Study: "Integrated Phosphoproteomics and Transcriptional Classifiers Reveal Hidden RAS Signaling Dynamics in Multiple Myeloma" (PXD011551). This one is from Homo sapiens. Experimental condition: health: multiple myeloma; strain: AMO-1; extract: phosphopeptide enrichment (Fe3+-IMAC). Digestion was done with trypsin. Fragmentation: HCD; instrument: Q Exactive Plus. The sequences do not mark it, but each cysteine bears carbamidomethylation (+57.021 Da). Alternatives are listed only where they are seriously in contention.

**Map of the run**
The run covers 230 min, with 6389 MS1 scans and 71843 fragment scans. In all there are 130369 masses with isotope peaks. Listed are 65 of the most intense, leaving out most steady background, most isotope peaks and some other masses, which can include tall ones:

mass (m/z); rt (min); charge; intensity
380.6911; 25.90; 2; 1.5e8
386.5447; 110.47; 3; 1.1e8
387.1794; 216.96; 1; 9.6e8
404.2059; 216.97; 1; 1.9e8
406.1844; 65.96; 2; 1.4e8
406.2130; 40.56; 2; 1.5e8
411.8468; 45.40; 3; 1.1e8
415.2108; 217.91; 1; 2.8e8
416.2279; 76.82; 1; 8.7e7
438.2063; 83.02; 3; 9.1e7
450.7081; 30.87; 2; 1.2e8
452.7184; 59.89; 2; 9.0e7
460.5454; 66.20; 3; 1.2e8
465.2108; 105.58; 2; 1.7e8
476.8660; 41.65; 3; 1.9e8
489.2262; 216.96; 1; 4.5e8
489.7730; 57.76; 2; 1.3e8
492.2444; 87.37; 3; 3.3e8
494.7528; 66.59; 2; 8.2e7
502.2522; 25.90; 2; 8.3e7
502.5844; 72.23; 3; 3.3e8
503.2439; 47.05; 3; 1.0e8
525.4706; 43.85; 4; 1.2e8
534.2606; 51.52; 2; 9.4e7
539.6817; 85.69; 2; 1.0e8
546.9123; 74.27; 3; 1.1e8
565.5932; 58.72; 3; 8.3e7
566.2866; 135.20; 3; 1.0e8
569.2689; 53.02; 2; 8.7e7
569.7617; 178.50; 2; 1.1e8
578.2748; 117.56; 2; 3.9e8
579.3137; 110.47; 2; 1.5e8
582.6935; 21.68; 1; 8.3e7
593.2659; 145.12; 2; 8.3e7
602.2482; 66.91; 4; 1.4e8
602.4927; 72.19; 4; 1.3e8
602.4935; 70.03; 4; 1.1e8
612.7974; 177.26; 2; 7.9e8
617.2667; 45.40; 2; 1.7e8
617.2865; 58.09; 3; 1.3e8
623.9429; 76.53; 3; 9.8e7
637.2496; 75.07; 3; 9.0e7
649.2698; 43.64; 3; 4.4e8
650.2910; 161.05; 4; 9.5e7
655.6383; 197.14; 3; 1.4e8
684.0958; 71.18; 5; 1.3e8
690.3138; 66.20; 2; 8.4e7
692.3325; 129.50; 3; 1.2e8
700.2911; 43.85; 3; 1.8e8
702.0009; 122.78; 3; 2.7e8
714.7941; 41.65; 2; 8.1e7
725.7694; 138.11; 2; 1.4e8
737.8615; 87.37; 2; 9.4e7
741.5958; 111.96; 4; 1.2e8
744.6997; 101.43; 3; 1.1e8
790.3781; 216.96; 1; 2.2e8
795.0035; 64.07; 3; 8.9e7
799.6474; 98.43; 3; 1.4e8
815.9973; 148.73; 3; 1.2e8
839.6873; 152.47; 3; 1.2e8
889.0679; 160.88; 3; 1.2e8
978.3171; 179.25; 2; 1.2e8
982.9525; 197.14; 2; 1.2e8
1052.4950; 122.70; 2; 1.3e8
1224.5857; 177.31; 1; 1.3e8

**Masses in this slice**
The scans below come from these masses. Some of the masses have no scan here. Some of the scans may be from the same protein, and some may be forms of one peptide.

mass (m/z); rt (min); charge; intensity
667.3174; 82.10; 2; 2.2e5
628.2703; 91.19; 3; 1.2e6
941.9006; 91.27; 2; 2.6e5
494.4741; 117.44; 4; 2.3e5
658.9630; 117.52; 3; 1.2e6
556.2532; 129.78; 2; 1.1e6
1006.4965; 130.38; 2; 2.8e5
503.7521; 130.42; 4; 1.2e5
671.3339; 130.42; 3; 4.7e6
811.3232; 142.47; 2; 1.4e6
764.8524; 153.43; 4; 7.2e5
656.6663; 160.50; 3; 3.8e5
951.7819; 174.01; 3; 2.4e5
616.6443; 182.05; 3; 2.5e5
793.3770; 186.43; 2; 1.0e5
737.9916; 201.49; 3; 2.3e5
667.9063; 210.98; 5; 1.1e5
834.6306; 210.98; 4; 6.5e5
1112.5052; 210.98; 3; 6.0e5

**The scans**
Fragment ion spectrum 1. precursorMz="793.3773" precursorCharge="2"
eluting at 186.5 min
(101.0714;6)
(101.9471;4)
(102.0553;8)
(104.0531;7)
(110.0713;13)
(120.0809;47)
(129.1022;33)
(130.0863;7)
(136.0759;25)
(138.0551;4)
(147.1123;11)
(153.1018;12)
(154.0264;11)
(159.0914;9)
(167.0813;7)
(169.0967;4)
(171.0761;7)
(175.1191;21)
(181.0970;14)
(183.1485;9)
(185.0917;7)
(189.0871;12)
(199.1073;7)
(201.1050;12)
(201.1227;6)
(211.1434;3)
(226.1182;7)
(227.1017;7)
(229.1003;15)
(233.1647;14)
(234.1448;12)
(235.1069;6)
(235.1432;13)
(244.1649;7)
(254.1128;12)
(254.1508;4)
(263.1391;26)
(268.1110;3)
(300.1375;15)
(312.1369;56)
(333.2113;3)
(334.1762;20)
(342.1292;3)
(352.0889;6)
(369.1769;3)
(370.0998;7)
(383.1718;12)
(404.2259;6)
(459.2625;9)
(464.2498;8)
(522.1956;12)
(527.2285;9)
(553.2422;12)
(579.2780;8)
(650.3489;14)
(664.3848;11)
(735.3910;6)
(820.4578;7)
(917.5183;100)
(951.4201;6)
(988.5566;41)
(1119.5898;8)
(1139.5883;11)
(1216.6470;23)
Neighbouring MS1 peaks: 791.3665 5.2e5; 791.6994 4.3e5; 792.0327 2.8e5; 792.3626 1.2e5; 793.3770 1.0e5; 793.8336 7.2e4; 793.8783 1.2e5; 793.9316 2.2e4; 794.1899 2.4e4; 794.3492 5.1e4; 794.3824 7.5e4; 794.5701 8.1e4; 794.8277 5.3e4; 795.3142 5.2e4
Matches:
1. STT[+79.9663]PMAPGVFLTQR, probability 0.98
Peak labels: y(1) at 175.1191; y(3) at 404.2259; y(5) at 664.3848; y(7) at 820.4578; y(8) at 917.5183; y(8)^2+ at 459.2625; y(9) at 988.5566; y(10) at 1119.5898; y(11) at 1216.6470; b(2) at 189.0871; b(3) at 370.0998; y(12)-H3PO4^2+ at 650.3489; b(2)-H2O at 171.0761; b(3)-H2O at 352.0889; b(4)-H3PO4 at 369.1769; internal-APG at 226.1182; internal-PGV at 254.1508; internal-PMA at 300.1375; imm(Q) at 101.0714; imm(M) at 104.0531; imm(F) at 120.0809

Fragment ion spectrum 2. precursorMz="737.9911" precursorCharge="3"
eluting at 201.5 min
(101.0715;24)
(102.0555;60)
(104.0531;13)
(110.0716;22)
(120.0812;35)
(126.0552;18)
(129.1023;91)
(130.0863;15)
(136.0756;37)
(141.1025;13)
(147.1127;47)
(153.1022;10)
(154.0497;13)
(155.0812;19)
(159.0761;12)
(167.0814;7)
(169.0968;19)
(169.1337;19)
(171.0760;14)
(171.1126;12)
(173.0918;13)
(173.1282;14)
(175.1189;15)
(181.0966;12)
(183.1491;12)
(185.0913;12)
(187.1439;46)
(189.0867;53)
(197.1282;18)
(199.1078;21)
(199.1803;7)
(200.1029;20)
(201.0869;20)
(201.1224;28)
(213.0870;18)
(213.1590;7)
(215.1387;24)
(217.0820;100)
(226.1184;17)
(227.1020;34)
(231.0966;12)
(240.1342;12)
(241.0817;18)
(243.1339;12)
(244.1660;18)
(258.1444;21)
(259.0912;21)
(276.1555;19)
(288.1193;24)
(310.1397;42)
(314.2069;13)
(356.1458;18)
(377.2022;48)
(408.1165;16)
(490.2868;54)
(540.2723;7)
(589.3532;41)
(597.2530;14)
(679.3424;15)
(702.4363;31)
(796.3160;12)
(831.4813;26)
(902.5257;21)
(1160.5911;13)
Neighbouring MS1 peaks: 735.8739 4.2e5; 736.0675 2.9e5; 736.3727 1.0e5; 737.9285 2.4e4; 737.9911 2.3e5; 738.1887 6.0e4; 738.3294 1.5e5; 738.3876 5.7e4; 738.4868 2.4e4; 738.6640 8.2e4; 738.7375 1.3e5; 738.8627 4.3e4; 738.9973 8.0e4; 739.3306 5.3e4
Matches:
1. SEAPET[+79.9663]PMEEEAELVLTEK, probability 0.99
Peak labels: y(1) at 147.1127; y(2) at 276.1555; y(3) at 377.2022; y(4) at 490.2868; y(5) at 589.3532; y(6) at 702.4363; y(7) at 831.4813; y(8) at 902.5257; b(2) at 217.0820; b(3) at 288.1193; y(1)-H2O at 129.1023; y(1)-NH3 at 130.0863; y(2)-H2O at 258.1444; b(6)-H3PO4 at 597.2530; a(2) at 189.0867; internal-VLT at 314.2069; internal-PET[+79.9663] at 408.1165; imm(E) at 102.0555; imm(M) at 104.0531

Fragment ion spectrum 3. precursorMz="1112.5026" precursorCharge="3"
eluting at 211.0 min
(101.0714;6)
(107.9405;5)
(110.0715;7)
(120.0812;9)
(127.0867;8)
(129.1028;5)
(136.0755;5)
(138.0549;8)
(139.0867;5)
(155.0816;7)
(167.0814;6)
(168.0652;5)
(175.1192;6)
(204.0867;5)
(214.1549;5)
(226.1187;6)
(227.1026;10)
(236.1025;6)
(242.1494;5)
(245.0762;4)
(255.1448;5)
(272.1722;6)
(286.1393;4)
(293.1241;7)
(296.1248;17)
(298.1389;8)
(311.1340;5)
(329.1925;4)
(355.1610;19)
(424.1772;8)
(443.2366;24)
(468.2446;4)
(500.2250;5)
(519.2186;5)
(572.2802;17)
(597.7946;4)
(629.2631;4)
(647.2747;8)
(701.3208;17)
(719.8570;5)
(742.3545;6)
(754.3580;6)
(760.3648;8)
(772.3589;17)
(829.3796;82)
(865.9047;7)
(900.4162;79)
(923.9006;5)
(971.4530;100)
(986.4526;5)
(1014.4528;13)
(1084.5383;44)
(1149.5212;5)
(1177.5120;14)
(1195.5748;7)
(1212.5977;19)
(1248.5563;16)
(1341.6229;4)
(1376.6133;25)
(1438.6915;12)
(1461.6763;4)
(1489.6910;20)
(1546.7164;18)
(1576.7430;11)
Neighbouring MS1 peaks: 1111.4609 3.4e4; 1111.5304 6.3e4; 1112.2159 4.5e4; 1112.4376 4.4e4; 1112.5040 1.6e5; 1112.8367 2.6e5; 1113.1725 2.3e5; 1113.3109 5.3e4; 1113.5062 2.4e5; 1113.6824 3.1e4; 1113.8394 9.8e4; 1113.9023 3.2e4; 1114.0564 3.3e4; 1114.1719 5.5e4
Matches:
1. DSLGDFIEHYAQLGPSS[+79.9663]PEQLAAGAEEGGGPR, probability 0.95
Peak labels: y(1) at 175.1192; y(2) at 272.1722; y(3) at 329.1925; y(5) at 443.2366; y(6) at 572.2802; y(7) at 701.3208; y(8) at 772.3589; y(9) at 829.3796; y(10) at 900.4162; y(11) at 971.4530; y(12) at 1084.5383; y(13) at 1212.5977; y(15) at 1438.6915; y(15)^2+ at 719.8570; y(19)^2+ at 923.9006; b(9) at 1014.4528; b(10) at 1177.5120; b(11) at 1248.5563; b(12) at 1376.6133; b(13) at 1489.6910; b(14) at 1546.7164; b(16)^2+ at 865.9047; y(2)-NH3 at 255.1448; y(13)-NH3 at 1195.5748; y(13)-H2O^2+ at 597.7946; y(29)-H3PO4^2+ at 1461.6763; b(3)-H2O at 298.1389; b(4)-H2O at 355.1610; a(9) at 986.4526; a(10) at 1149.5212; internal-GP-CO at 127.0867; internal-GP at 155.0816; internal-QL-CO at 214.1549; internal-PE at 227.1026; internal-QL at 242.1494; internal-LGD at 286.1393; internal-PEQL at 468.2446; internal-HYAQ at 500.2250; imm(Q) at 101.0714; imm(H) at 110.0715; imm(F) at 120.0812; imm(Y) at 136.0755

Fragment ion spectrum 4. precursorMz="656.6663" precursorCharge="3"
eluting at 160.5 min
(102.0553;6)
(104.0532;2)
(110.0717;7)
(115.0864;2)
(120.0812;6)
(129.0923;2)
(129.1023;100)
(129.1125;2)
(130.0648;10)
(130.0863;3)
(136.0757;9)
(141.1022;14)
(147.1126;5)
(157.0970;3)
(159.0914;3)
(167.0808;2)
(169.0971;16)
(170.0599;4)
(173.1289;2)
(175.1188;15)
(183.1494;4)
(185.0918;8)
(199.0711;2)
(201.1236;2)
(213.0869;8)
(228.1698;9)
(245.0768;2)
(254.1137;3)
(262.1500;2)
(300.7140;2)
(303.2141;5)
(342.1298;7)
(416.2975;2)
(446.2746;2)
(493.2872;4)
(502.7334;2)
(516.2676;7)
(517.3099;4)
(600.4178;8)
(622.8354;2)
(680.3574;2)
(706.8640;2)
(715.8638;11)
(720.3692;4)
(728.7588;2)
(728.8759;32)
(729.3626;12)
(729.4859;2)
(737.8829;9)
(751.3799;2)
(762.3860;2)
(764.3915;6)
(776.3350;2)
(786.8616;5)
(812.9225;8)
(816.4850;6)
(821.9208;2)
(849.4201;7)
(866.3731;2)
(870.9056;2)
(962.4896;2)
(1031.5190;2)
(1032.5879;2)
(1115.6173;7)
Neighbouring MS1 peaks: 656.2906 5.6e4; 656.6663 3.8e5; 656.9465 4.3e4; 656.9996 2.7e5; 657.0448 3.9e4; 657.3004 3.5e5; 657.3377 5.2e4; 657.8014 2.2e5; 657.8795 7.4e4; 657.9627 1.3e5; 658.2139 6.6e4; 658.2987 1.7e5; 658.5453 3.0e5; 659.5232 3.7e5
Matches:
1. VKPAPDETS[+79.9663]FSEALLKR, probability 0.80
2. VKPAPDET[+79.9663]SFSEALLKR, probability 0.15
3. VKPAPDETSFS[+79.9663]EALLKR, probability 0.05
The fragments leave the site open.
Peak labels, assuming the first: y(1) at 175.1188; y(2) at 303.2141; y(3) at 416.2975; y(5) at 600.4178; y(5)^2+ at 300.7140; y(7) at 816.4850; y(13)^2+ at 786.8616; y(15)^2+ at 870.9056; b(2) at 228.1698; y(9)-H3PO4 at 1032.5879; y(13)-H3PO4^2+ at 737.8829; y(15)-H3PO4^2+ at 821.9208; imm(E) at 102.0553; imm(F) at 120.0812; imm(R) at 129.1125

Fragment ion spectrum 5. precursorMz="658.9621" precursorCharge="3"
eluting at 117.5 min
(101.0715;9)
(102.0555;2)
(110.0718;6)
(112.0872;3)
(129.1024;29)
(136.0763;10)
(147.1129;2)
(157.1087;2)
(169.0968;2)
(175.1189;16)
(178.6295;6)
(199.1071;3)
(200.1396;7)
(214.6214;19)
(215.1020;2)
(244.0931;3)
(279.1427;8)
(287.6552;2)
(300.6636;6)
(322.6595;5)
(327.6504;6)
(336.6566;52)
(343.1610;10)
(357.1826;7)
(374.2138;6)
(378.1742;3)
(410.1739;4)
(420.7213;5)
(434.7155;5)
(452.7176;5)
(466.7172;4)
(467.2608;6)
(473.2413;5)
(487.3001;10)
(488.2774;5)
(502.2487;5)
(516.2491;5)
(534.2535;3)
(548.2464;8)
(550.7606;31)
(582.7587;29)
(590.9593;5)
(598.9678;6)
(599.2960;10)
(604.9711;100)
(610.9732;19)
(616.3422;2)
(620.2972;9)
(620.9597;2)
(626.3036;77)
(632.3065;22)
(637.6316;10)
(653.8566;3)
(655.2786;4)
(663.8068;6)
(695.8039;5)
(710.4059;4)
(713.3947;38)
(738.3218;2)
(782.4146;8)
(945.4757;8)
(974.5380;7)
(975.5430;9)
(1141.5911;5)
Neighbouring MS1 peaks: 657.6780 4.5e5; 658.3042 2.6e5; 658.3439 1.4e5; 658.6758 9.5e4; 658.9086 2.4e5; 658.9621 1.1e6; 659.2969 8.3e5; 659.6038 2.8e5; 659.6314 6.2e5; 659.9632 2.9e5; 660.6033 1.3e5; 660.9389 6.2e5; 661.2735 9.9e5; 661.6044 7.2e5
Matches:
1. RRDEDM[+15.9949]LYS[+79.9663]PELAQR, probability 0.99
Peak labels: y(1) at 175.1189; y(3) at 374.2138; y(4) at 487.3001; y(5) at 616.3422; y(6) at 713.3947; b(2)^2+ at 157.1087; b(3)^2+ at 214.6214; b(4)^2+ at 279.1427; b(5)^2+ at 336.6566; b(6)^2+ at 410.1739; b(7)^2+ at 466.7172; b(8)^2+ at 548.2464; y(7)-H3PO4 at 782.4146; y(8)-H3PO4 at 945.4757; y(8)-H3PO4^2+ at 473.2413; b(5)-NH3 at 655.2786; b(5)-H2O^2+ at 327.6504; b(9)-H3PO4^2+ at 582.7587; b(11)-H3PO4^2+ at 695.8039; parent-H3PO4^3+ at 626.3036; parent-CH4SO^3+ at 637.6316; imm(Q) at 101.0715; imm(E) at 102.0555; imm(R-NH3) at 112.0872; imm(Y) at 136.0763

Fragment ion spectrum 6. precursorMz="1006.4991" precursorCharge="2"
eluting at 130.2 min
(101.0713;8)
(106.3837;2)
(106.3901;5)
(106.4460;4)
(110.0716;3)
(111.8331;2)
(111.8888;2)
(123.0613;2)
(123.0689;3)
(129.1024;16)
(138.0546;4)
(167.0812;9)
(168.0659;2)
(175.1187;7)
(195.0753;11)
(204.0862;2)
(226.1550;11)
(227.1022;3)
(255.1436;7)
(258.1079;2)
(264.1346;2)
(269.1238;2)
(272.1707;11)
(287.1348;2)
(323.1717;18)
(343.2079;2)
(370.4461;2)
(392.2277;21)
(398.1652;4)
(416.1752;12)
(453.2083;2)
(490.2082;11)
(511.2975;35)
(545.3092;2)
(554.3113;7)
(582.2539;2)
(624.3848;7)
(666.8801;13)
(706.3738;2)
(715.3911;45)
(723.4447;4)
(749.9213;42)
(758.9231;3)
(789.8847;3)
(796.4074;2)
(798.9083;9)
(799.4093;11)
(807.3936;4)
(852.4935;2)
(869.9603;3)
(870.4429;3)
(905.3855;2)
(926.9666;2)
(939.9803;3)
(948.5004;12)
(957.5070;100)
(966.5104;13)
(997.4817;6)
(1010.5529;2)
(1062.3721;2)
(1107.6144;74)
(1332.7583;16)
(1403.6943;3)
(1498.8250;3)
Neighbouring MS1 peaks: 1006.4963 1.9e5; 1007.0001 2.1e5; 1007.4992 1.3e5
Matches:
1. ASQEPS[+79.9663]PKPGTEVIPAAPR, probability 0.99
Peak labels: y(1) at 175.1187; y(2) at 272.1707; y(3) at 343.2079; y(5) at 511.2975; y(6) at 624.3848; y(7) at 723.4447; y(8) at 852.4935; y(10) at 1010.5529; y(11) at 1107.6144; y(11)^2+ at 554.3113; y(13) at 1332.7583; y(13)^2+ at 666.8801; y(15)^2+ at 798.9083; b(3) at 287.1348; b(4) at 416.1752; b(8) at 905.3855; y(2)-NH3 at 255.1436; y(11)-H2O^2+ at 545.3092; y(15)-H3PO4 at 1498.8250; y(15)-H3PO4^2+ at 749.9213; b(3)-H2O at 269.1238; b(4)-H2O at 398.1652; b(6)-H3PO4 at 582.2539; b(8)-H3PO4 at 807.3936; b(18)-H3PO4^2+ at 870.4429; parent-H3PO4^2+ at 957.5070; parent-H2O^2+ at 997.4817; internal-PK at 226.1550; internal-EP at 227.1022; internal-QE at 258.1079; internal-PS[+79.9663]PK at 490.2082; imm(Q) at 101.0713; y(15)^2+ isotope at 799.4093

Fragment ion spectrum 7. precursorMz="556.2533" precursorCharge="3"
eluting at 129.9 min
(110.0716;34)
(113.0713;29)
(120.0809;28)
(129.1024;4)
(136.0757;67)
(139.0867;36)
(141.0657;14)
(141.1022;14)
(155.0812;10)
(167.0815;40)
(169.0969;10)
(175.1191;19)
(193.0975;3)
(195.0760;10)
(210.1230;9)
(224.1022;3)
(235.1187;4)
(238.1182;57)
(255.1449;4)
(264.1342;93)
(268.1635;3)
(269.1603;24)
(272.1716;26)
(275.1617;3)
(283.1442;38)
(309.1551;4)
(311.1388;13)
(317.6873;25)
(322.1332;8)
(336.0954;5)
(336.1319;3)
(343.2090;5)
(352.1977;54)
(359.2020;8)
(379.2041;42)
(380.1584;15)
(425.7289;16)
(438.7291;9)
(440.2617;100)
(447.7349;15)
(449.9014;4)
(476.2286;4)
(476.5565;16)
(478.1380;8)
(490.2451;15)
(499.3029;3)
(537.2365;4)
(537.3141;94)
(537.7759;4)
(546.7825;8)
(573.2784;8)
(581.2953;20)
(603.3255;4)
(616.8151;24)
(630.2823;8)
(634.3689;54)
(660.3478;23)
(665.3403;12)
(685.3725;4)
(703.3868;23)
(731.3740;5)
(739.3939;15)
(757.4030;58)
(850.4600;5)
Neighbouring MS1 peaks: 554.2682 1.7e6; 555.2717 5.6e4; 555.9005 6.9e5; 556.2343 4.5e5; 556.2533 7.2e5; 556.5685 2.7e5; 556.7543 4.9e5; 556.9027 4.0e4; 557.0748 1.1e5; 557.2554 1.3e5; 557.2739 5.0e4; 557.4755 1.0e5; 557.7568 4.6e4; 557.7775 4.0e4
Matches: unidentified

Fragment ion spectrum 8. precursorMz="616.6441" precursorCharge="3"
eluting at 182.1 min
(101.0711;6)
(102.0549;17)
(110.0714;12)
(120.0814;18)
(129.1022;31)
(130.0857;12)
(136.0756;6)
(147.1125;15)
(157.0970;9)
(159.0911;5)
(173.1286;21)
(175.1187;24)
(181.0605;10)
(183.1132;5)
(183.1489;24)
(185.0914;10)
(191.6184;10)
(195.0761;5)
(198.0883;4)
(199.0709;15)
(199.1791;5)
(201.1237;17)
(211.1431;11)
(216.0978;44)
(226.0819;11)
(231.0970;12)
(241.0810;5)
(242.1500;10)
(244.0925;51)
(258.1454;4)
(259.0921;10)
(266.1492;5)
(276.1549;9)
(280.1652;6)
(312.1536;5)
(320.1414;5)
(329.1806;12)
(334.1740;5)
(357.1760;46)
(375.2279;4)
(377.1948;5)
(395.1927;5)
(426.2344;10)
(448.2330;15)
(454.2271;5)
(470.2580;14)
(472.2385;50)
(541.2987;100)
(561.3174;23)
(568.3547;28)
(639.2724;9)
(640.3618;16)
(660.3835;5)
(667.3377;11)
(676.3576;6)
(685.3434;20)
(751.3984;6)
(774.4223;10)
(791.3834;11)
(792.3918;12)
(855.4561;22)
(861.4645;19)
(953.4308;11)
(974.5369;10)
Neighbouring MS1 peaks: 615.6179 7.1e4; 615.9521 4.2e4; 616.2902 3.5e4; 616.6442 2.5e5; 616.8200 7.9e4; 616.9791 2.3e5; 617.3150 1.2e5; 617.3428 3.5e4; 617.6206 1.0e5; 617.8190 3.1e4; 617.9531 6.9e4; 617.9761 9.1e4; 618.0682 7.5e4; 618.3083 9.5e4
Matches:
1. NEIIQSPISQVPS[+79.9663]VEK, probability 0.99
Peak labels: y(1) at 147.1125; y(2) at 276.1549; y(5) at 639.2724; y(5)^2+ at 320.1414; y(8) at 953.4308; b(2) at 244.0925; b(3) at 357.1760; b(4) at 470.2580; b(6) at 685.3434; y(1)-H2O at 129.1022; y(1)-NH3 at 130.0857; y(2)-H2O at 258.1454; y(5)-H3PO4 at 541.2987; y(6)-H3PO4 at 640.3618; y(8)-H3PO4 at 855.4561; b(2)-H2O at 226.0819; b(6)-H2O at 667.3377; a(2) at 216.0978; a(3) at 329.1806; internal-SP-CO at 157.0970; internal-IS-CO at 173.1286; internal-IS-H2O at 183.1132; internal-PI-CO at 183.1489; internal-SP at 185.0914; internal-IS at 201.1237; internal-PI at 211.1431; internal-IQ at 242.1500; internal-IQSP at 426.2344; imm(Q) at 101.0711; imm(E) at 102.0549

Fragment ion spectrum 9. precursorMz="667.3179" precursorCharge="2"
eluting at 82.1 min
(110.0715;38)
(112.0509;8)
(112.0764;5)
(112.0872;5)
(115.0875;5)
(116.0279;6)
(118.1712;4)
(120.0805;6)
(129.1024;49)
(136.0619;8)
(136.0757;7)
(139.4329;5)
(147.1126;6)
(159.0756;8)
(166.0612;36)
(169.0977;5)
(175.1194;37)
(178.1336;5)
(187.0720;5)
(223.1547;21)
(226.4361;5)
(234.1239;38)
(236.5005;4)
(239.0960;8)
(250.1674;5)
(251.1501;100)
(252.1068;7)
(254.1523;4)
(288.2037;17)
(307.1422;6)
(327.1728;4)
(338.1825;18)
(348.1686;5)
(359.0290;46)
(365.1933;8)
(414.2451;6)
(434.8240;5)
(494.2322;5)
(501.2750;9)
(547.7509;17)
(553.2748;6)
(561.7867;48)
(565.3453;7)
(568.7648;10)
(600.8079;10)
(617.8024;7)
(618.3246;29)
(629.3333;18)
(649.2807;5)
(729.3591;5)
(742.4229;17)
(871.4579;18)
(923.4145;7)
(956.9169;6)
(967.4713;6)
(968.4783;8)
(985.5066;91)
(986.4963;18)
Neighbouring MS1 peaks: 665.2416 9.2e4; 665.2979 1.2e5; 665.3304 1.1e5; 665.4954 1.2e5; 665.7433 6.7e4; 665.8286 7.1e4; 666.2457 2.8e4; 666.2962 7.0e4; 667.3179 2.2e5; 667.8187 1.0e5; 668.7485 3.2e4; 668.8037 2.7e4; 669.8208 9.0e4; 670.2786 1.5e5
Matches:
1. LHNELQSGS[+79.9663]LR, probability 0.80
2. LHNELQS[+79.9663]GSLR, probability 0.20
The fragments leave the site open.
Peak labels, assuming the first: y(1) at 175.1194; y(2) at 288.2037; b(2) at 251.1501; b(3) at 365.1933; b(4) at 494.2322; y(4)-H3PO4 at 414.2451; y(5)-H3PO4 at 501.2750; y(6)-H3PO4 at 629.3333; y(7)-H3PO4 at 742.4229; y(8)-H3PO4 at 871.4579; y(9)-H3PO4 at 985.5066; y(10)-H3PO4^2+ at 561.7867; b(3)-NH3 at 348.1686; a(2) at 223.1547; parent-H3PO4^2+ at 618.3246; internal-HN at 252.1068; imm(H) at 110.0715; imm(R-NH3) at 112.0872

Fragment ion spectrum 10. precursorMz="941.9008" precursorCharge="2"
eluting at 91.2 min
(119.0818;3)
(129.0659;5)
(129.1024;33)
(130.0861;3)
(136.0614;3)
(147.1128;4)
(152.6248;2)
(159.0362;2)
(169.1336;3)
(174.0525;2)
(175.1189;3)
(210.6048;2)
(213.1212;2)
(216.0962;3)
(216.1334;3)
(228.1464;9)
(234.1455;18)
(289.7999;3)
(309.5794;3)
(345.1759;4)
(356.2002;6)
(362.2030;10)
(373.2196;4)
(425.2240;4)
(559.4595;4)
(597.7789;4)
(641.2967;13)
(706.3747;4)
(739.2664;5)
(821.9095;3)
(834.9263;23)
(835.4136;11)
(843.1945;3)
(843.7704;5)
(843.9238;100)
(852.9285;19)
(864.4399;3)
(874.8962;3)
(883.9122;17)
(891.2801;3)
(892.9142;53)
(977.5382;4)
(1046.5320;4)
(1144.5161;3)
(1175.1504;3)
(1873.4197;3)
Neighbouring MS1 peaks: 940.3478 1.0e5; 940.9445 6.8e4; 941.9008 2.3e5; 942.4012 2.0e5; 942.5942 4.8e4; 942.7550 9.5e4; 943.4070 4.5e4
Matches:
1. RAQS[+79.9663]TDS[+79.9663]LGTSGSLQSK, probability 0.90
2. RAQST[+79.9663]DS[+79.9663]LGTSGSLQSK, probability 0.05
The fragments leave the site open.
Peak labels, assuming the first: y(1) at 147.1128; y(2) at 234.1455; y(3) at 362.2030; y(7) at 706.3747; y(9) at 864.4399; y(10) at 977.5382; y(11) at 1144.5161; b(2) at 228.1464; b(3) at 356.2002; b(6) at 739.2664; y(1)-H2O at 129.1024; y(1)-NH3 at 130.0861; y(2)-H2O at 216.1334; y(3)-NH3 at 345.1759; y(11)-H3PO4 at 1046.5320; b(4)-H3PO4 at 425.2240; b(6)-H3PO4 at 641.2967; parent-H3PO4^2+ at 892.9142

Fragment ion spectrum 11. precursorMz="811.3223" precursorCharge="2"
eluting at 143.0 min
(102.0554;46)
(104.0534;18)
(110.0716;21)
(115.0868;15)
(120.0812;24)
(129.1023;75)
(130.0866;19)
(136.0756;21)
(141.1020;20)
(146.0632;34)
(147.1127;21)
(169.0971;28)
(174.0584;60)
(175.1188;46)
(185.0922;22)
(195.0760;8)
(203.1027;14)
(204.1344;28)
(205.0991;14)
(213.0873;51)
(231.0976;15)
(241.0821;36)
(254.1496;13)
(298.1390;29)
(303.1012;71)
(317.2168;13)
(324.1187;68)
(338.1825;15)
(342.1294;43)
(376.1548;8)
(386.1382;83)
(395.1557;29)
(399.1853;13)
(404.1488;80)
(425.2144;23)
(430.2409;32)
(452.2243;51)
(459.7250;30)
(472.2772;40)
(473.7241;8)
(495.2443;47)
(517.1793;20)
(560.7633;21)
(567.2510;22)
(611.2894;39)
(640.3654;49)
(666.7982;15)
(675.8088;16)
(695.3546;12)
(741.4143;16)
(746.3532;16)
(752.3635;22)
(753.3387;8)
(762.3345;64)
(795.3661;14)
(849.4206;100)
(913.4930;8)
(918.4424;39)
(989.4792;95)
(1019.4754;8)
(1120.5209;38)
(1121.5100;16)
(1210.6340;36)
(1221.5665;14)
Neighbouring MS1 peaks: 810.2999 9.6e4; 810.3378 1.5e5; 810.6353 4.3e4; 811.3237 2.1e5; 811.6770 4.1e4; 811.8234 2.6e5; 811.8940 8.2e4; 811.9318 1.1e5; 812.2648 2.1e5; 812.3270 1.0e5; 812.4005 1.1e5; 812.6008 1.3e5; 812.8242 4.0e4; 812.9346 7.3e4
Matches:
1. [+42.0106]-METMAS[+79.9663]PGKDNYR, probability 0.99
Peak labels: y(1) at 175.1188; y(2) at 338.1825; y(3) at 452.2243; y(4) at 567.2510; y(6) at 752.3635; y(7) at 849.4206; y(7)^2+ at 425.2144; b(1) at 174.0584; b(2) at 303.1012; b(3) at 404.1488; y(8)-H3PO4 at 918.4424; y(8)-H3PO4^2+ at 459.7250; y(9)-H3PO4 at 989.4792; y(9)-H3PO4^2+ at 495.2443; y(10)-H3PO4 at 1120.5209; y(10)-H3PO4^2+ at 560.7633; y(11)-H3PO4 at 1221.5665; y(11)-H3PO4^2+ at 611.2894; y(12)-H3PO4^2+ at 675.8088; b(3)-H2O at 386.1382; b(4)-H2O at 517.1793; a(1) at 146.0632; a(3) at 376.1548; parent-H3PO4^2+ at 762.3345; internal-ET-CO at 203.1027; internal-ET-H2O at 213.0873; internal-ET at 231.0976; imm(E) at 102.0554; imm(M) at 104.0534; imm(Y) at 136.0756

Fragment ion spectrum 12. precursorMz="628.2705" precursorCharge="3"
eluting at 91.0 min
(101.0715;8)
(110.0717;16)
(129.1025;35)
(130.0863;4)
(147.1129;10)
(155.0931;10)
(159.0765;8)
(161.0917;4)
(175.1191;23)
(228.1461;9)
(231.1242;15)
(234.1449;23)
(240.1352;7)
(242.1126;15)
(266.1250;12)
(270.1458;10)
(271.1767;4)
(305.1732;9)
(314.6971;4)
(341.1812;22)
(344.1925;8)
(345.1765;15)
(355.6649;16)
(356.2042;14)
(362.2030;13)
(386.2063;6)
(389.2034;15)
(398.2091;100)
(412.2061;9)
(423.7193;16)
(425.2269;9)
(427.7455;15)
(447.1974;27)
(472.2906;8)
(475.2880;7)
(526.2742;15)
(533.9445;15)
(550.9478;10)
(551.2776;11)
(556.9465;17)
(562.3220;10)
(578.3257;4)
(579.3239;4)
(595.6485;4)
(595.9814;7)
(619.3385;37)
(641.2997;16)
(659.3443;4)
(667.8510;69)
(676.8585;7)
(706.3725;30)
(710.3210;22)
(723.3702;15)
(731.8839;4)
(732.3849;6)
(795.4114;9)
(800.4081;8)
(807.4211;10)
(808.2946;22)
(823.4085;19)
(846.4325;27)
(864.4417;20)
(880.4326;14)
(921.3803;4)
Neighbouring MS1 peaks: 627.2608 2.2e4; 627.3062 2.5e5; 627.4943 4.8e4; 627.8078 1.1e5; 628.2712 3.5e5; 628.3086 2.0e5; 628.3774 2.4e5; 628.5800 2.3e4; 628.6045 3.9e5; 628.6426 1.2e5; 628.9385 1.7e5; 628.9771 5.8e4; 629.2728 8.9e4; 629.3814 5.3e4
The same neutral mass as scan 10, at another charge and at about the same time. Recurring here: scan 10's b(2), b(3), y(1), y(2), y(3), y(7) and y(9).
Matches:
1. RAQS[+79.9663]TDS[+79.9663]LGTSGSLQSK, probability 0.80
2. RAQST[+79.9663]DS[+79.9663]LGTSGSLQSK, probability 0.20
The fragments leave the site open.
Peak labels, assuming the first: y(1) at 147.1129; y(2) at 234.1449; y(3) at 362.2030; y(4) at 475.2880; y(5) at 562.3220; y(6) at 619.3385; y(7) at 706.3725; y(8) at 807.4211; y(9) at 864.4417; b(2) at 228.1461; b(3) at 356.2042; y(1)-H2O at 129.1025; y(1)-NH3 at 130.0863; y(3)-H2O at 344.1925; y(3)-NH3 at 345.1765; y(9)-H2O at 846.4325; y(9)-H2O^2+ at 423.7193; b(4)-H3PO4 at 425.2269; b(5)-H3PO4 at 526.2742; b(6)-H3PO4 at 641.2997; b(7)-H3PO4 at 808.2946; b(8)-H3PO4 at 921.3803; internal-GSLQ at 386.2063; imm(Q) at 101.0715

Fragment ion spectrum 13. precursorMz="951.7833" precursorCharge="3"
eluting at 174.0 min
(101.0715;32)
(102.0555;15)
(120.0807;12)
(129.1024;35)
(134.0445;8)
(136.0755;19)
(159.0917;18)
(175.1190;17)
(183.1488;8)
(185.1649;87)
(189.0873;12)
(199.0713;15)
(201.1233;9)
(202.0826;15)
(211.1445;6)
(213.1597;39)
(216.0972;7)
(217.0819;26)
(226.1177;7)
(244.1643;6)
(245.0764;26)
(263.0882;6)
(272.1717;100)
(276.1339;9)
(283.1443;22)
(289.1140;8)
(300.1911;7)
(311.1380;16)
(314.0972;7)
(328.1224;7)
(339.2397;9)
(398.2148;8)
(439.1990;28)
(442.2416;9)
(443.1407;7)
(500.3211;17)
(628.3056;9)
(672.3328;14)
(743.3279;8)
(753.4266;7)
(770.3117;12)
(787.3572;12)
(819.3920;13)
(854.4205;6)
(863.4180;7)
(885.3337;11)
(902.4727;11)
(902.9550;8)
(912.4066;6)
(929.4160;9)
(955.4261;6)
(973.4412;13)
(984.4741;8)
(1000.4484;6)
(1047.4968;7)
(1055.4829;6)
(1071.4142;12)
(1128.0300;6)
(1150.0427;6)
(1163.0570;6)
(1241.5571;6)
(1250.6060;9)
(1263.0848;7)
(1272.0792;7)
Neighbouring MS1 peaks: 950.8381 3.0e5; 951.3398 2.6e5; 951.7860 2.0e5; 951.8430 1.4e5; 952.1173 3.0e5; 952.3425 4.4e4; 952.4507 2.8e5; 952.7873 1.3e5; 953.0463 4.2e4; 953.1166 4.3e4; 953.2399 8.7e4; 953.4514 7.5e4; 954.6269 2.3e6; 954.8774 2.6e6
Matches:
1. VLSNSGWGQTPIKQNTAWDTETS[+79.9663]PR, probability 0.85
2. VLSNSGWGQTPIKQNTAWDTET[+79.9663]SPR, probability 0.05
The fragments leave the site open.
Peak labels, assuming the first: y(1) at 175.1190; y(2) at 272.1717; y(6) at 770.3117; y(7) at 885.3337; y(8) at 1071.4142; y(18)^2+ at 1055.4829; b(2) at 213.1597; b(3) at 300.1911; y(4)-H3PO4 at 442.2416; y(6)-H3PO4 at 672.3328; y(7)-H3PO4 at 787.3572; y(8)-H3PO4 at 973.4412; a(2) at 185.1649; internal-PI-CO at 183.1488; internal-DT-CO at 189.0873; internal-DT-H2O at 199.0713; internal-LS at 201.1233; internal-SN at 202.0826; internal-PI at 211.1445; internal-NT at 216.0972; internal-DT at 217.0819; internal-SNS at 289.1140; internal-PIK at 339.2397; imm(Q) at 101.0715; imm(E) at 102.0555; imm(W) at 159.0917

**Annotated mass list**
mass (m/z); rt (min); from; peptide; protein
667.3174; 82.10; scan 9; LHNELQSGS[+79.9663]LR (site uncertain); RRP12
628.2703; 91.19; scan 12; RAQS[+79.9663]TDS[+79.9663]LGTSGSLQSK (site uncertain); RABEP1
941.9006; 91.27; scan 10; RAQS[+79.9663]TDS[+79.9663]LGTSGSLQSK (site uncertain); RABEP1
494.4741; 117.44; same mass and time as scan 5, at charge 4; RRDEDM[+15.9949]LYS[+79.9663]PELAQR; WBP11
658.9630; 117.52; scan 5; RRDEDM[+15.9949]LYS[+79.9663]PELAQR; WBP11
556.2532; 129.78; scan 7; unknown; -
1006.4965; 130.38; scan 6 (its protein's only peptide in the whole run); ASQEPS[+79.9663]PKPGTEVIPAAPR; FLYWCH2 (rests on one peptide)
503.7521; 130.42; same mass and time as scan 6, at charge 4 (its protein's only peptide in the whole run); ASQEPS[+79.9663]PKPGTEVIPAAPR; FLYWCH2 (rests on one peptide)
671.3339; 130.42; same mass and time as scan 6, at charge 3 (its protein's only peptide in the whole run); ASQEPS[+79.9663]PKPGTEVIPAAPR; FLYWCH2 (rests on one peptide)
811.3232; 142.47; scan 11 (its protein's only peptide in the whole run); [+42.0106]-METMAS[+79.9663]PGKDNYR; KPNA6 (rests on one peptide)
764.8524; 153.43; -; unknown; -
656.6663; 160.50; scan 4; VKPAPDETS[+79.9663]FSEALLKR (site uncertain); ILF2
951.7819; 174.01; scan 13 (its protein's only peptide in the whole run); VLSNSGWGQTPIKQNTAWDTETS[+79.9663]PR (site uncertain); TNRC6A (rests on one peptide)
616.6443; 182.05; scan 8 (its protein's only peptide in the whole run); NEIIQSPISQVPS[+79.9663]VEK; ZFYVE16 (rests on one peptide)
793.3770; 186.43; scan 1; STT[+79.9663]PMAPGVFLTQR; PHF8
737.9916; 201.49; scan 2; SEAPET[+79.9663]PMEEEAELVLTEK; RRP12
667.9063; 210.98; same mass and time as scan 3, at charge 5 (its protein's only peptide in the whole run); DSLGDFIEHYAQLGPSS[+79.9663]PEQLAAGAEEGGGPR; PURB (rests on one peptide)
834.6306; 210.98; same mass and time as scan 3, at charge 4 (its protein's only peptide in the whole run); DSLGDFIEHYAQLGPSS[+79.9663]PEQLAAGAEEGGGPR; PURB (rests on one peptide)
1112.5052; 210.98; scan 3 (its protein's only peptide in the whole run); DSLGDFIEHYAQLGPSS[+79.9663]PEQLAAGAEEGGGPR; PURB (rests on one peptide)

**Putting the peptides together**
- Scans 2 and 9: 2 peptides of RRP12-like protein (RRP12, Q5JTH9). These scans cover residues 58-68 and 72-90 of its 1297 residues.